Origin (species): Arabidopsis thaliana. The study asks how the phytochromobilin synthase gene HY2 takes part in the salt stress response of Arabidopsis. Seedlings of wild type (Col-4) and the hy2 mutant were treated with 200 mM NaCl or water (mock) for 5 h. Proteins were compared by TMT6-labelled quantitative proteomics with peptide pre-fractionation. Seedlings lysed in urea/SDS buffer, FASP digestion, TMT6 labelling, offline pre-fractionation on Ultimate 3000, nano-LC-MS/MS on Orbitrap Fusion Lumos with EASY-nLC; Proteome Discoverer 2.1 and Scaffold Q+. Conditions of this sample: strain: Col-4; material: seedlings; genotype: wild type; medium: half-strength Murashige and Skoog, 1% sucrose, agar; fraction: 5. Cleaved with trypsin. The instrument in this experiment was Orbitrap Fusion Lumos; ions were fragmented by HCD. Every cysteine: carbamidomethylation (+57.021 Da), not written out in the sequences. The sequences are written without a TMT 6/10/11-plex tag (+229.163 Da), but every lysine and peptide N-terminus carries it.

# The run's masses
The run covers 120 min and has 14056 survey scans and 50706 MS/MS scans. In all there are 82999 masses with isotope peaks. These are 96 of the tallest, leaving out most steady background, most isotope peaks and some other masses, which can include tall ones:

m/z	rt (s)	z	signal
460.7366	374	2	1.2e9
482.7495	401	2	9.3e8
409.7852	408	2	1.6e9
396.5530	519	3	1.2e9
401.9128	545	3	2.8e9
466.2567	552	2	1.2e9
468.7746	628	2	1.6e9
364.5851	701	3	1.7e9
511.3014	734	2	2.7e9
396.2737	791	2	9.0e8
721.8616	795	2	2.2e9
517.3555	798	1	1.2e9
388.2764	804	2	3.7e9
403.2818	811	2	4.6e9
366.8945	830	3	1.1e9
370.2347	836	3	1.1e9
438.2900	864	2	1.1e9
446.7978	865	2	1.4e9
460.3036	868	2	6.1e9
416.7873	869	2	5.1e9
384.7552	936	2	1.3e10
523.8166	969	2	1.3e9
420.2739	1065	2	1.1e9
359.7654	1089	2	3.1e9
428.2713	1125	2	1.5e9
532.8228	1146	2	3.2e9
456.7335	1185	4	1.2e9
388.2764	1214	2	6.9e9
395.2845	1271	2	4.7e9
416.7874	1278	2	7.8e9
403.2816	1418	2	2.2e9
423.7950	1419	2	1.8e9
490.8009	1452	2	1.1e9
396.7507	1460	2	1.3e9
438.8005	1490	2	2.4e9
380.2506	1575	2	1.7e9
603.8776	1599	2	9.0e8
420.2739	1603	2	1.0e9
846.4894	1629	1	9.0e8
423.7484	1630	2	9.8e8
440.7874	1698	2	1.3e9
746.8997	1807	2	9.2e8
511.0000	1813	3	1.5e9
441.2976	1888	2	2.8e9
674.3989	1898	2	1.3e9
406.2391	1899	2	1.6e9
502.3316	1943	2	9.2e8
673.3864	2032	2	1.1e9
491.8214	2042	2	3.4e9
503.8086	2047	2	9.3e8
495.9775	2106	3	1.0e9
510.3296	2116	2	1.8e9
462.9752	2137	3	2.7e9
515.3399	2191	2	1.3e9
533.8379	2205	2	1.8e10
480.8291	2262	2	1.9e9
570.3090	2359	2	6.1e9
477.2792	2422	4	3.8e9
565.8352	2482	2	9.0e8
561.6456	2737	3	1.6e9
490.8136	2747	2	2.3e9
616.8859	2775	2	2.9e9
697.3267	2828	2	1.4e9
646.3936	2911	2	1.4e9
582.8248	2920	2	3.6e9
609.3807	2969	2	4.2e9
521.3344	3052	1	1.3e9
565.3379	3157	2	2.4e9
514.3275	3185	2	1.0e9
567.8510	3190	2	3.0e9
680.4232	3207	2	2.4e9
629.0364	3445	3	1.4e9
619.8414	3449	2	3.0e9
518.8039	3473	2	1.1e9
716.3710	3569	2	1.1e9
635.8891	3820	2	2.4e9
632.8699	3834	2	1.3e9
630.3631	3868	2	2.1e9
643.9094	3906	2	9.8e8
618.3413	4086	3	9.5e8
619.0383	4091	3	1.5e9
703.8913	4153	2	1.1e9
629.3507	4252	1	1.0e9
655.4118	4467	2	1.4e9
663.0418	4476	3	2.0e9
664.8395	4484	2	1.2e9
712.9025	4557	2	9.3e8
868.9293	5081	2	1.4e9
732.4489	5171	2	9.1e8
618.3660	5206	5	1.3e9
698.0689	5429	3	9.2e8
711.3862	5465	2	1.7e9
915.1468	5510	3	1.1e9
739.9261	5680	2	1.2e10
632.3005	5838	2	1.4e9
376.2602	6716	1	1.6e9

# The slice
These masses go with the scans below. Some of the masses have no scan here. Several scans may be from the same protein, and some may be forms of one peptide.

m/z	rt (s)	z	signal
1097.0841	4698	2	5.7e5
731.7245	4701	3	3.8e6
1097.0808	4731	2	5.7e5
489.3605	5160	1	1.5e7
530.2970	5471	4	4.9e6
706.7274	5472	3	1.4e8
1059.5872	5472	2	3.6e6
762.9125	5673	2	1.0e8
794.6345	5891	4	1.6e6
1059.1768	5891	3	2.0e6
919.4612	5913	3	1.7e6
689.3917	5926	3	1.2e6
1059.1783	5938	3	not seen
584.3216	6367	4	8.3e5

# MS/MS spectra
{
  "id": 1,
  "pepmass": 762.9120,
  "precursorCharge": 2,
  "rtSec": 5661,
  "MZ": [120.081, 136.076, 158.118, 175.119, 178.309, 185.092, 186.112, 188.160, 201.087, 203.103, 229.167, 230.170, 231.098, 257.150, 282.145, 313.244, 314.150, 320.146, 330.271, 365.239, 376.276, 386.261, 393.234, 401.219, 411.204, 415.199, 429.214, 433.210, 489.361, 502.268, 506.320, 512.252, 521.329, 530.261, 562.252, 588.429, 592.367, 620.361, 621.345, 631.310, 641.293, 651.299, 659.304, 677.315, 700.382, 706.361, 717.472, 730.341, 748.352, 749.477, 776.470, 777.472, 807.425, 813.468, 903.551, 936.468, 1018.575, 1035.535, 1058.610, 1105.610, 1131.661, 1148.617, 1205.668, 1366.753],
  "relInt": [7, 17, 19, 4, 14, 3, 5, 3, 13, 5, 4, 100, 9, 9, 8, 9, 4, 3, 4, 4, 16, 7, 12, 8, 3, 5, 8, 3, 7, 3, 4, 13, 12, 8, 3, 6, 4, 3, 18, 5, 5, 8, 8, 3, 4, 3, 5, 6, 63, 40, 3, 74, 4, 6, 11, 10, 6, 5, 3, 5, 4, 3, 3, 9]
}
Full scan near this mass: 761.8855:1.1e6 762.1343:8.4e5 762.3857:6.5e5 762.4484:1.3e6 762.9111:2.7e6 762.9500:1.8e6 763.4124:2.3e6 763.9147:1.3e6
Fragment ions: none
Candidates, best first: unassigned

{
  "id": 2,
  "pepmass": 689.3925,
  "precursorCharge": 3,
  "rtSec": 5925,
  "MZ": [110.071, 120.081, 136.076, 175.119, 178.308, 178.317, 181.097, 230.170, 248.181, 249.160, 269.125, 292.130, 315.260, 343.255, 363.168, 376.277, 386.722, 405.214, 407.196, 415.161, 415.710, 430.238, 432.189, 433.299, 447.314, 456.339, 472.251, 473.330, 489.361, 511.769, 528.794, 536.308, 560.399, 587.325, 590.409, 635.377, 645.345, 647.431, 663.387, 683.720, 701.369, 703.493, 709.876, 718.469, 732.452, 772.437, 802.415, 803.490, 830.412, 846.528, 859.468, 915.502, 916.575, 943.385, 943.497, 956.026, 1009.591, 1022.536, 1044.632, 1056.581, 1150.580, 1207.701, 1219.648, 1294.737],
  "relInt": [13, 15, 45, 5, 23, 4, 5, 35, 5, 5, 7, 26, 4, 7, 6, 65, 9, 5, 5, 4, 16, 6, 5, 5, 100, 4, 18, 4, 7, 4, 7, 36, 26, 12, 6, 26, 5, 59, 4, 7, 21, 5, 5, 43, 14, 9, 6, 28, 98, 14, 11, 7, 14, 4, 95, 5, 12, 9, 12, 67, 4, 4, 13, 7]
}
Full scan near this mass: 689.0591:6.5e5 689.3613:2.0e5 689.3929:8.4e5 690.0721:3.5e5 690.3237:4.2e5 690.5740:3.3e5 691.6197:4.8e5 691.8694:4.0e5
Fragment ions: 110.07 H immonium | 120.08 F immonium | 136.08 Y immonium | 230.17 whole tag | 315.26 a1 | 343.26 b1 | 376.28 y1 | 386.72 y4²⁺ | 405.21 int. LQY | 430.24 y5²⁺ | 456.34 b2 | 511.77 y6²⁺ | 536.31 y2 | 635.38 y3 | 683.72 p-NH3³⁺ | 732.45 b4 | 772.44 y4 | 803.49 b5 | 859.47 y5 | 916.58 b6 | 1022.54 y6 | 1044.63 b7 | 1207.70 b8 | 1294.74 b9
Candidates, best first:
* LLFEALQYSHVCK (secure, 99%)
From: Sedoheptulose-1,7-bisphosphatase, chloroplastic (At3g55800, P46283)
Probably co-isolated: DELNEIIYQASIAK, charge 3, m/z 689.06; its peaks: 447.31 y2 | 560.40 y3 | 587.33 b3 | 647.43 y4 | 701.37 b4 | 718.47 y5 | 830.41 b5 | 846.53 y6 | 943.50 b6 | 1009.59 y7 | 1056.58 b7 | 1219.65 b8

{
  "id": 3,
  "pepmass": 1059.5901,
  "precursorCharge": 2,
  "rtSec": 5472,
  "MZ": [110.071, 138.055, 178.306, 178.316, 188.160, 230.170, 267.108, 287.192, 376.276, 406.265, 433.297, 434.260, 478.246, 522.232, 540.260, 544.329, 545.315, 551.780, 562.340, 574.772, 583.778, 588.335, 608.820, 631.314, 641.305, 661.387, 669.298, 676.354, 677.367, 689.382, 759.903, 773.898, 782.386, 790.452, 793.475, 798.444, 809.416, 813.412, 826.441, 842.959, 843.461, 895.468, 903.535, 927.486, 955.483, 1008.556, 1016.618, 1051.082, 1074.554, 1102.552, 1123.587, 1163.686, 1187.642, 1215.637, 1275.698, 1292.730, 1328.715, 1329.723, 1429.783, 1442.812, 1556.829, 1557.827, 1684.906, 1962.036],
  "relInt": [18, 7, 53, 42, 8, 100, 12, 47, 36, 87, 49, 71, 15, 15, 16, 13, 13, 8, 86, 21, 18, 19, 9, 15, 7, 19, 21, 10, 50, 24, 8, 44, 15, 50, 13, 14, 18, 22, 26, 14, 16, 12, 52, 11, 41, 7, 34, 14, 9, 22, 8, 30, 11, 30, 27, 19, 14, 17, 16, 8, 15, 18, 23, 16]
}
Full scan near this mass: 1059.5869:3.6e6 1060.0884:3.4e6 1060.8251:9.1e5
Fragment ions: 110.07 H immonium | 230.17 whole tag | 267.11 int. HE | 287.19 b1 | 376.28 y1 | 406.27 a2 | 433.30 y2 | 434.26 b2 | 478.25 b7²⁺ | 522.23 int. PGTHE | 544.33 y3-H2O | 545.32 y3-NH3 | 551.78 b8²⁺ | 562.34 y3 | 588.34 b4 | 661.39 a5 | 669.30 int. PGTHEF | 677.37 y4 | 689.38 b5 | 790.45 y5 | 798.44 a6 | 826.44 b6 | 842.96 y13²⁺ | 843.46 y13²⁺ 13C | 903.54 y6 | 927.49 a7 | 955.48 b7 | 1016.62 y7 | 1051.08 p-NH3²⁺ | 1074.55 a8 | 1102.55 b8 | 1163.69 y8 | 1187.64 a9 | 1215.64 b9 | 1275.70 y9-NH3 | 1292.73 y9 | 1328.72 b10 | 1329.72 b10 13C | 1429.78 y10 | 1556.83 b12 | 1557.83 b12 13C | 1684.91 y13
Candidates, best first:
* GFPGTHEFLLLDEGK (secure, 99%)
From: Sedoheptulose-1,7-bisphosphatase, chloroplastic (At3g55800, P46283)

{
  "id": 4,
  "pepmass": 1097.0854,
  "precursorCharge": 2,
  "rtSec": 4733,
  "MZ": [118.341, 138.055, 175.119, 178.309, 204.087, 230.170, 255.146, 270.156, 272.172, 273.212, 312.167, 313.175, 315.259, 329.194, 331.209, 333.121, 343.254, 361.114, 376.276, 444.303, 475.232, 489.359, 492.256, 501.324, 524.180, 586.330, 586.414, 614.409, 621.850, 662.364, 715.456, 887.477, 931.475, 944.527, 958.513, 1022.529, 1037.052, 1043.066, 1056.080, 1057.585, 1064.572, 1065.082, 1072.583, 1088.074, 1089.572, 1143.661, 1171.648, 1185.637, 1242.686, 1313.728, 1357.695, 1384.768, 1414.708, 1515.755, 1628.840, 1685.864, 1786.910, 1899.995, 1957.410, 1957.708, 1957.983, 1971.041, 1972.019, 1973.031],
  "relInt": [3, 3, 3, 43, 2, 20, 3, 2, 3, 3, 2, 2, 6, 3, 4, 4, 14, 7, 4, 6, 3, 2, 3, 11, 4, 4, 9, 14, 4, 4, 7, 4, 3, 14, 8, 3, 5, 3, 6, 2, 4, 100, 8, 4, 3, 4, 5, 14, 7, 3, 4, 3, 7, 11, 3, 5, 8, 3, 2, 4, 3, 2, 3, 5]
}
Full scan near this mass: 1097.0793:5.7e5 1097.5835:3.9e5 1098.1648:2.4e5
Fragment ions: 175.12 y1 | 230.17 whole tag | 255.15 y2-NH3 | 272.17 y2 | 312.17 y3-NH3 | 315.26 a1 | 329.19 y3 | 343.25 b1 | 444.30 b2 | 475.23 y4-NH3 | 492.26 y4 | 501.32 b3 | 586.41 a4 | 614.41 b4 | 662.36 y6 | 715.46 b5 | 887.48 y9-CH4SO | 944.53 b8 | 958.51 y10-CH4SO | 1057.59 y11-CH4SO | 1065.08 p-CH4SO²⁺ | 1072.58 b9 | 1088.07 p-H2O²⁺ | 1143.66 a10 | 1171.65 b10 | 1185.64 y12-CH4SO | 1242.69 b11 | 1313.73 b12 | 1357.70 y14-CH4SO | 1384.77 b13 | 1414.71 y15-CH4SO | 1515.76 y16-CH4SO | 1628.84 y17-CH4SO | 1685.86 y18-CH4SO | 1786.91 y19-CH4SO
Candidates, best first:
* LTGITGGDQVAAAM[Oxidation]GIYGPR (secure, 99%)
From: Sedoheptulose-1,7-bisphosphatase, chloroplastic (At3g55800, P46283)

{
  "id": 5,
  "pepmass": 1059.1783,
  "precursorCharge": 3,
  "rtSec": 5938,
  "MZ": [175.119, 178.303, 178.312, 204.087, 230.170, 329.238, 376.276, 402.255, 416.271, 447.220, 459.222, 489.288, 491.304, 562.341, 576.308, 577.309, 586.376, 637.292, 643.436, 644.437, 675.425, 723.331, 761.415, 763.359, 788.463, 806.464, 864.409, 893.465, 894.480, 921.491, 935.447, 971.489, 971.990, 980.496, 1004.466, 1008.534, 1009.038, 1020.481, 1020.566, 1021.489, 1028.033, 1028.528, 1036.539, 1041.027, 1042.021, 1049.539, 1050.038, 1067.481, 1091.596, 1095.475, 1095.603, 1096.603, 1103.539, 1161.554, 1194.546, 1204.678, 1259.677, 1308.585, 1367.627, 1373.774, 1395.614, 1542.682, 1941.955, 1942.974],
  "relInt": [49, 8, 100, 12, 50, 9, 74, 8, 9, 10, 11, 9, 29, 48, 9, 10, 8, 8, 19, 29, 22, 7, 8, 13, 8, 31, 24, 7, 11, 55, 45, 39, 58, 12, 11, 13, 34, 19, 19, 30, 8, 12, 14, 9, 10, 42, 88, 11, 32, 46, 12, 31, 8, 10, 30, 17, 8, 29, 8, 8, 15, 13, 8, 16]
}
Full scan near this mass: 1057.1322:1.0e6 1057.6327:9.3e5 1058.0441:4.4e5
Fragment ions: 230.17 whole tag | 376.28 y1 | 402.26 b2 | 489.29 b3 | 491.30 y2 | 562.34 y3 | 675.43 y4 | 763.36 b6 | 806.46 y5 | 864.41 b7 | 921.49 y6 | 935.45 b8 | 1020.57 y7 | 1041.03 y17²⁺ | 1067.48 a9 | 1091.60 y8 | 1095.48 b9 | 1194.55 b10 | 1204.68 y9 | 1308.59 b11 | 1367.63 a12 | 1395.61 b12 | 1542.68 b13
Candidates, best first:
* TASCGGTACVNSFGDEQLAVDMLADK (secure, 99%)
From: Sedoheptulose-1,7-bisphosphatase, chloroplastic (At3g55800, P46283)

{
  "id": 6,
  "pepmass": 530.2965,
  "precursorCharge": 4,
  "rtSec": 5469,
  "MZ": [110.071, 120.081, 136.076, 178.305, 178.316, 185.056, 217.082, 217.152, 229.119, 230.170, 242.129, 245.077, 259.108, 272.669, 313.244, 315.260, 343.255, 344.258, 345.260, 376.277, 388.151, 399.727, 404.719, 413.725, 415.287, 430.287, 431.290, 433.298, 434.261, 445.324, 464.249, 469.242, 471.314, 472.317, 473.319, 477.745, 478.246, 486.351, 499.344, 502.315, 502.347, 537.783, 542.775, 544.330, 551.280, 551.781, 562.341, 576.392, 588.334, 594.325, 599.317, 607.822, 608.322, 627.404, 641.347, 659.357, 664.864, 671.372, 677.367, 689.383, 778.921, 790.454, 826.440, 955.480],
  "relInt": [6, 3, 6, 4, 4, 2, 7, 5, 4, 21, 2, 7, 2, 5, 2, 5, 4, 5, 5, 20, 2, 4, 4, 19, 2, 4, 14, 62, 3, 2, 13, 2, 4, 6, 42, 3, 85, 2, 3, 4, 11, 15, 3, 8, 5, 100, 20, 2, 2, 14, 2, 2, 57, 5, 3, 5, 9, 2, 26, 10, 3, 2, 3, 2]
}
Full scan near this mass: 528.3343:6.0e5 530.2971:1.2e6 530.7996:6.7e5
The same neutral mass as scan 3, at another charge and at about the same time. The peaks in common include scan 3's b7, b7²⁺, b8²⁺, y1, y2, y3, y4 and y5.
Fragment ions: 110.07 H immonium | 120.08 F immonium | 217.08 int. DE-CO | 217.15 y2²⁺ | 229.12 int. LD | 230.17 whole tag | 245.08 int. DE | 272.67 y3-H2O²⁺ | 376.28 y1 | 404.72 b6-H2O²⁺ | 413.73 b6²⁺ | 415.29 y2-H2O | 433.30 y2 | 434.26 b2 | 469.24 b7-H2O²⁺ | 478.25 b7²⁺ | 542.78 b8-H2O²⁺ | 544.33 y3-H2O | 551.78 b8²⁺ | 562.34 y3 | 588.33 b4 | 599.32 b9-H2O²⁺ | 608.32 b9²⁺ | 659.36 y4-H2O | 664.86 b10²⁺ | 671.37 b5-H2O | 677.37 y4 | 689.38 b5 | 778.92 b12²⁺ | 790.45 y5 | 826.44 b6 | 955.48 b7
Candidates, best first:
* GFPGTHEFLLLDEGK (secure, 99%)
From: Sedoheptulose-1,7-bisphosphatase, chloroplastic (At3g55800, P46283)

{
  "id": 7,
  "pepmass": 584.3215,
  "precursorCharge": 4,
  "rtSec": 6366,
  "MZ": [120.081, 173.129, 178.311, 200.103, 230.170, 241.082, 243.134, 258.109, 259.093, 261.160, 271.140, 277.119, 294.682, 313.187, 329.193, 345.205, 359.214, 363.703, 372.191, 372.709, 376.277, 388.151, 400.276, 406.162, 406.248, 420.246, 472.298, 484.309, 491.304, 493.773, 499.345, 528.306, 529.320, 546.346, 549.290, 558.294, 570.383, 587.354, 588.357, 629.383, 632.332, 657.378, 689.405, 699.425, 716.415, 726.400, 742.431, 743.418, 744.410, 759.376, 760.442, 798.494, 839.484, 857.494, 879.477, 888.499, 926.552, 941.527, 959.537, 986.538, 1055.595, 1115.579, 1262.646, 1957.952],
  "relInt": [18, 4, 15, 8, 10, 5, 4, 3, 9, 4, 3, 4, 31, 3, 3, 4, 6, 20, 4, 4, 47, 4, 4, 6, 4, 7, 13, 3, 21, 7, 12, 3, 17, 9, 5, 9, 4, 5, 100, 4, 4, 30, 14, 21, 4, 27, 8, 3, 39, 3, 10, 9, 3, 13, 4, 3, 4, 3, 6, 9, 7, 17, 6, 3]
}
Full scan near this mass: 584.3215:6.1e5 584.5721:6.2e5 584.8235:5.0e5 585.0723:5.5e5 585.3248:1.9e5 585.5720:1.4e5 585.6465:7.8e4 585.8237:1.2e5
Fragment ions: 120.08 F immonium | 200.10 int. AQ | 230.17 whole tag | 241.08 int. EE-H2O | 243.13 int. LE | 259.09 int. EE | 261.16 int. FL | 271.14 int. AQA | 277.12 int. EF | 294.68 y3²⁺ | 313.19 int. LAQ | 345.21 y4²⁺ | 359.21 b1 | 372.19 int. AQAT | 376.28 y1 | 388.15 int. EEF-H2O | 406.16 int. EEF | 472.30 b2 | 491.30 y2 | 528.31 y8-NH3²⁺ | 529.32 b3 | 588.36 y3 | 629.38 a4 | 657.38 b4 | 689.41 y4 | 716.42 a5 | 726.40 b5-H2O | 742.43 y5-H2O | 743.42 y5-NH3 | 744.41 b5 | 760.44 y5 | 839.48 b6-H2O | 857.49 b6 | 888.50 y6 | 941.53 y7-H2O | 959.54 y7 | 986.54 b7 | 1055.60 y8-NH3 | 1115.58 b8 | 1262.65 b9
Candidates, best first:
* EIGQSLEEFLAQATPDK (secure, 99%)
From: Sedoheptulose-1,7-bisphosphatase, chloroplastic (At3g55800, P46283)

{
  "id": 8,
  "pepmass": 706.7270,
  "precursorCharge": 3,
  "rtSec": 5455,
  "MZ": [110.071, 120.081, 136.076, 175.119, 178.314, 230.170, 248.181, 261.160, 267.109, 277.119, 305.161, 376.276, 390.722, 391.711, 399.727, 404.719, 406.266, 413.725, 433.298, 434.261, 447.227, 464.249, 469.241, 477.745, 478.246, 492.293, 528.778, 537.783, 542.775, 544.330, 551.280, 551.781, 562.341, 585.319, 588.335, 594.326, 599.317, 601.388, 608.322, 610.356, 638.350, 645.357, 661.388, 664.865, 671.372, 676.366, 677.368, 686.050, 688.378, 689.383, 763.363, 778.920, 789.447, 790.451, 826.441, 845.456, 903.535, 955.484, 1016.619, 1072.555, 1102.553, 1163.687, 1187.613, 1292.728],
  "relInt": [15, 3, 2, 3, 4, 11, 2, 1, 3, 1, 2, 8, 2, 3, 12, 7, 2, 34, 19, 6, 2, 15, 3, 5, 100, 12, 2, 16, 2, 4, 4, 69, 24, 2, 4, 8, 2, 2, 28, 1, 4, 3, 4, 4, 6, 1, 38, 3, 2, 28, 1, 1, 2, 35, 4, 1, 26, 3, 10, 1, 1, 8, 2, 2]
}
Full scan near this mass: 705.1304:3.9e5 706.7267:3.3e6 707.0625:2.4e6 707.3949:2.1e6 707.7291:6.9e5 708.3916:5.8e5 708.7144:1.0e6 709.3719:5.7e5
Same neutral mass as scan 6, in a different charge state and at about the same time. Recurring here: scan 6's b9²⁺, b10²⁺, b12²⁺, y1, y2, y3, y4 and y5.
Fragment ions: 110.07 H immonium | 120.08 F immonium | 230.17 whole tag | 261.16 int. FL | 267.11 int. HE | 277.12 int. EF | 376.28 y1 | 404.72 b6-H2O²⁺ | 406.27 a2 | 413.73 b6²⁺ | 433.30 y2 | 434.26 b2 | 469.24 b7-H2O²⁺ | 478.25 b7²⁺ | 542.78 b8-H2O²⁺ | 544.33 y3-H2O | 551.78 b8²⁺ | 562.34 y3 | 588.34 b4 | 599.32 b9-H2O²⁺ | 608.32 b9²⁺ | 638.35 y9-NH3²⁺ | 661.39 a5 | 664.87 b10²⁺ | 671.37 b5-H2O | 677.37 y4 | 689.38 b5 | 778.92 b12²⁺ | 790.45 y5 | 826.44 b6 | 903.54 y6 | 955.48 b7 | 1016.62 y7 | 1102.55 b8 | 1163.69 y8 | 1292.73 y9
Candidates, best first:
* GFPGTHEFLLLDEGK (secure, 99%)
From: Sedoheptulose-1,7-bisphosphatase, chloroplastic (At3g55800, P46283)

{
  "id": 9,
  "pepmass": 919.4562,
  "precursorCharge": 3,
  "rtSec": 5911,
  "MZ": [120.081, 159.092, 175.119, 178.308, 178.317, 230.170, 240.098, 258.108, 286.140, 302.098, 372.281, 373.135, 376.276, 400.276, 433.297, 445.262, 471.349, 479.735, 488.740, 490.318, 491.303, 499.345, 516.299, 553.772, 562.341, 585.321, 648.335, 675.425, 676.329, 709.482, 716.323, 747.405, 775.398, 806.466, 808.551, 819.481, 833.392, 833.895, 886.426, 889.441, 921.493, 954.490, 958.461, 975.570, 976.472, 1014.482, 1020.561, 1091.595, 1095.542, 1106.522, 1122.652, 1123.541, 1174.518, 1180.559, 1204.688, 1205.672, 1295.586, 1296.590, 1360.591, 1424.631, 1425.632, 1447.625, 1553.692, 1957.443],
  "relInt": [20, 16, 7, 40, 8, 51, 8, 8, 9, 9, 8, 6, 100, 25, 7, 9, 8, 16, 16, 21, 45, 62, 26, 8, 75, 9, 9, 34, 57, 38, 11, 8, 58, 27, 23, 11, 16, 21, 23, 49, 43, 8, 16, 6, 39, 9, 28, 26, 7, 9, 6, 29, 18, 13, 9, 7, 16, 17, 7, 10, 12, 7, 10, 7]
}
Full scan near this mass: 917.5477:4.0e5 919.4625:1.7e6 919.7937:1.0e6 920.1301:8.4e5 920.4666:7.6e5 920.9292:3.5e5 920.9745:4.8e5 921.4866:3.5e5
Relative to scan 5, this peptide measures about 419.17 Da lighter. Recurring here: that scan's y2, y3, y4, y5, y6, y7, y8 and y9. Shifted by that mass: that scan's b10 to 775.40 (b6 here), b13 to 1123.54 (b9 here).
Fragment ions: 120.08 F immonium | 230.17 whole tag | 240.10 int. EQ-H2O | 258.11 int. EQ | 286.14 int. AVD | 302.10 int. GDE | 373.14 int. DEQ | 376.28 y1 | 445.26 b3 | 491.30 y2 | 516.30 b4 | 562.34 y3 | 648.34 a5 | 675.43 y4 | 676.33 b5 | 747.41 a6 | 775.40 b6 | 806.47 y5 | 889.44 b7 | 921.49 y6 | 958.46 b8-H2O | 976.47 b8 | 1020.56 y7 | 1091.60 y8 | 1095.54 a9 | 1106.52 b9-NH3 | 1123.54 b9 | 1180.56 b10 | 1204.69 y9 | 1295.59 b11 | 1296.59 b11 13C | 1424.63 b12 | 1425.63 b12 13C
Candidates, best first:
* GGTACVNSFGDEQLAVDMLADK (probable, 90%)
From: Sedoheptulose-1,7-bisphosphatase, chloroplastic (At3g55800, P46283)

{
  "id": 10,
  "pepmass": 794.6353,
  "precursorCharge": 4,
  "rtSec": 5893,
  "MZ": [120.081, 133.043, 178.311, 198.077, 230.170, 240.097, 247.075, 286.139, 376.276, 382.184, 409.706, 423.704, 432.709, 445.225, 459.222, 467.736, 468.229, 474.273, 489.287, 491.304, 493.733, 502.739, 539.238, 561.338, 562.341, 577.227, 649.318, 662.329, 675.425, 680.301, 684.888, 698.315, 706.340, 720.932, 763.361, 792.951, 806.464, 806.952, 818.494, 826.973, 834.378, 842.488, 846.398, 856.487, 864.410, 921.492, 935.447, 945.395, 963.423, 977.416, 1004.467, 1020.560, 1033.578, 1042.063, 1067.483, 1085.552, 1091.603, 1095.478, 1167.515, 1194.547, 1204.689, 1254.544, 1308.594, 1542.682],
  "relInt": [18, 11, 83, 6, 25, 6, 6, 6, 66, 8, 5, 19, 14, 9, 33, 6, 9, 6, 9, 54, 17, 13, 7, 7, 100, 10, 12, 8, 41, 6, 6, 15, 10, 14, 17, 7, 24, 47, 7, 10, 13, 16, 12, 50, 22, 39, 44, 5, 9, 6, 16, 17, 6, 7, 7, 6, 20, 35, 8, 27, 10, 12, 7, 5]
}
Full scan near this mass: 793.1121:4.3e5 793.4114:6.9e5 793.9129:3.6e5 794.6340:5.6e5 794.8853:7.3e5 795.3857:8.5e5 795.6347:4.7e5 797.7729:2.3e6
Same neutral mass as scan 5, in a different charge state. Recurring here: scan 5's y2, y3, y4, y5, y6, y7, y8 and y9.
Fragment ions: 120.08 F immonium | 133.04 C(cam) immonium | 230.17 whole tag | 247.08 int. DM | 286.14 int. AVD | 376.28 y1 | 474.27 y2-NH3 | 489.29 b3 | 491.30 y2 | 562.34 y3 | 649.32 b4 | 675.43 y4 | 706.34 b5 | 763.36 b6 | 806.46 y5 | 846.40 b7-H2O | 864.41 b7 | 921.49 y6 | 935.45 b8 | 1020.56 y7 | 1067.48 a9 | 1091.60 y8 | 1095.48 b9 | 1194.55 b10 | 1204.69 y9 | 1308.59 b11 | 1542.68 b13
Candidates, best first:
* TASCGGTACVNSFGDEQLAVDMLADK (secure, 99%)
From: Sedoheptulose-1,7-bisphosphatase, chloroplastic (At3g55800, P46283)

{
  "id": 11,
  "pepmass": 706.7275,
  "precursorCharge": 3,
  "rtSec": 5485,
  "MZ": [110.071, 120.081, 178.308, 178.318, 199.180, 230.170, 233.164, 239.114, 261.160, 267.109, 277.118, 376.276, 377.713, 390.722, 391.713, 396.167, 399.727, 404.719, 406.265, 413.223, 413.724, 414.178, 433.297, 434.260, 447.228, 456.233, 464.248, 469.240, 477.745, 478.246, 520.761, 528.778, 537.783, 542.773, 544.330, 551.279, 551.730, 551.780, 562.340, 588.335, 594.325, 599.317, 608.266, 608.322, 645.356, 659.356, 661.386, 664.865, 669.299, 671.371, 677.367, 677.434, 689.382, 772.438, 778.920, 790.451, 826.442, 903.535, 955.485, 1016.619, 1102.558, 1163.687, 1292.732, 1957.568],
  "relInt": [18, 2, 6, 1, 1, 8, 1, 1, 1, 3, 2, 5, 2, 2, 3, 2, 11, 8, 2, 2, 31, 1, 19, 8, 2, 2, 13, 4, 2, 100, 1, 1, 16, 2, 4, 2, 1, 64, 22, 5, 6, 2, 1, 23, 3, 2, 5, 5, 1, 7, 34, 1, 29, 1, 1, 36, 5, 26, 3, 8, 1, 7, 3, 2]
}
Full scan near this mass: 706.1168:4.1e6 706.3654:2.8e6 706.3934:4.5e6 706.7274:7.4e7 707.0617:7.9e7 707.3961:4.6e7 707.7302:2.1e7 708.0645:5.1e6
Same precursor as scan 8. The peaks in common include that scan's y2, y3, y4, y5, y6, y7, y8 and y9.
Fragment ions: 110.07 H immonium | 120.08 F immonium | 230.17 whole tag | 233.16 int. FL-CO | 239.11 int. TH | 261.16 int. FL | 267.11 int. HE | 277.12 int. EF | 376.28 y1 | 396.17 int. HEF-H2O | 404.72 b6-H2O²⁺ | 406.27 a2 | 413.72 b6²⁺ | 414.18 int. HEF | 433.30 y2 | 434.26 b2 | 469.24 b7-H2O²⁺ | 478.25 b7²⁺ | 542.77 b8-H2O²⁺ | 544.33 y3-H2O | 551.78 b8²⁺ | 562.34 y3 | 588.34 b4 | 599.32 b9-H2O²⁺ | 608.32 b9²⁺ | 659.36 y4-H2O | 661.39 a5 | 664.87 b10²⁺ | 669.30 int. PGTHEF | 671.37 b5-H2O | 677.37 y4 | 689.38 b5 | 772.44 y5-H2O | 778.92 b12²⁺ | 790.45 y5 | 826.44 b6 | 903.54 y6 | 955.49 b7 | 1016.62 y7 | 1102.56 b8 | 1163.69 y8 | 1292.73 y9
Candidates, best first:
* GFPGTHEFLLLDEGK (secure, 99%)
From: Sedoheptulose-1,7-bisphosphatase, chloroplastic (At3g55800, P46283)

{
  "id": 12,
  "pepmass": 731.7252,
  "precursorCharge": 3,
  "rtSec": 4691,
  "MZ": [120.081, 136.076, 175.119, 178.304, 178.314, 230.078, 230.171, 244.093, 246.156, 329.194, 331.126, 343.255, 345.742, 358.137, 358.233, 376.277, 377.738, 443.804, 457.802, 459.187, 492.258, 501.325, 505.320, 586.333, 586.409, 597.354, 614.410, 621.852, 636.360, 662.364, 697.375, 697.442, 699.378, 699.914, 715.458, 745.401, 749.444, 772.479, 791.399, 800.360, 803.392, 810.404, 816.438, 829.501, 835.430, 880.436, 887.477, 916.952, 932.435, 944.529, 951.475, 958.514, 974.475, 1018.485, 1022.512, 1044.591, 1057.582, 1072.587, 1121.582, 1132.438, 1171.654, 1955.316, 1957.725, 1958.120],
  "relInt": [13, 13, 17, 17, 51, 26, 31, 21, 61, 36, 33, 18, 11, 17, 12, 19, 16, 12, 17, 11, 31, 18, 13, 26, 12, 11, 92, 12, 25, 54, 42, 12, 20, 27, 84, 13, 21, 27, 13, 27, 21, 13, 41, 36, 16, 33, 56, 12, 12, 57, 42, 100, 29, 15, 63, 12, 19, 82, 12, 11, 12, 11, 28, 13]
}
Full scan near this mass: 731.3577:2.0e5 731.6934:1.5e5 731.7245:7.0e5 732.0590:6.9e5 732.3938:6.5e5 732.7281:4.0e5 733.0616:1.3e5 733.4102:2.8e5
The same neutral mass as scan 4, at another charge. Shared peaks include that scan's b5, b8, b9, b10, y1, y3, y4 and y6.
Fragment ions: 136.08 Y immonium | 175.12 y1 | 230.08 int. GGD | 230.17 whole tag | 244.09 int. DQ | 329.19 y3 | 331.13 int. TGGD | 343.26 b1 | 358.14 int. GGDQ | 492.26 y4 | 501.33 b3 | 614.41 b4 | 662.36 y6 | 697.44 b5-H2O | 715.46 b5 | 745.40 y7-CH4SO | 772.48 b6 | 816.44 y8-CH4SO | 829.50 b7 | 880.44 y8 | 887.48 y9-CH4SO | 916.95 y19-H2O²⁺ | 944.53 b8 | 951.48 y9 | 958.51 y10-CH4SO | 1022.51 y10 | 1044.59 a9 | 1057.58 y11-CH4SO | 1072.59 b9 | 1121.58 y11 | 1171.65 b10
Candidates, best first:
* LTGITGGDQVAAAM[Oxidation]GIYGPR (secure, 99%)
From: Sedoheptulose-1,7-bisphosphatase, chloroplastic (At3g55800, P46283)

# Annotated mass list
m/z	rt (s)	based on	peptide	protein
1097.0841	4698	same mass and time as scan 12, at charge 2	LTGITGGDQVAAAM[Oxidation]GIYGPR	At3g55800
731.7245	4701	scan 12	LTGITGGDQVAAAM[Oxidation]GIYGPR	At3g55800
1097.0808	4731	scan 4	LTGITGGDQVAAAM[Oxidation]GIYGPR	At3g55800
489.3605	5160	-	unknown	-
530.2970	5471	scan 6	GFPGTHEFLLLDEGK	At3g55800
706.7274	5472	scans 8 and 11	GFPGTHEFLLLDEGK	At3g55800
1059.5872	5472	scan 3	GFPGTHEFLLLDEGK	At3g55800
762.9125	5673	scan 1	unknown	-
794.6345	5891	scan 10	TASCGGTACVNSFGDEQLAVDMLADK	At3g55800
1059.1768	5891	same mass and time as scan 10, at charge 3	TASCGGTACVNSFGDEQLAVDMLADK	At3g55800
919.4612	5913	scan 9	GGTACVNSFGDEQLAVDMLADK	At3g55800
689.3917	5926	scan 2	LLFEALQYSHVCK	At3g55800
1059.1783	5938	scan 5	TASCGGTACVNSFGDEQLAVDMLADK	At3g55800
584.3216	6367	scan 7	EIGQSLEEFLAQATPDK	At3g55800

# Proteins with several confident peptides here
- Scans 2, 3, 4, 5, 6, 7, 8, 9, 10, 11 and 12: 6 peptides of Sedoheptulose-1,7-bisphosphatase, chloroplastic (At3g55800, P46283). These scans cover residues 75-91, 113-151, 203-222 and 231-245 of its 393 residues.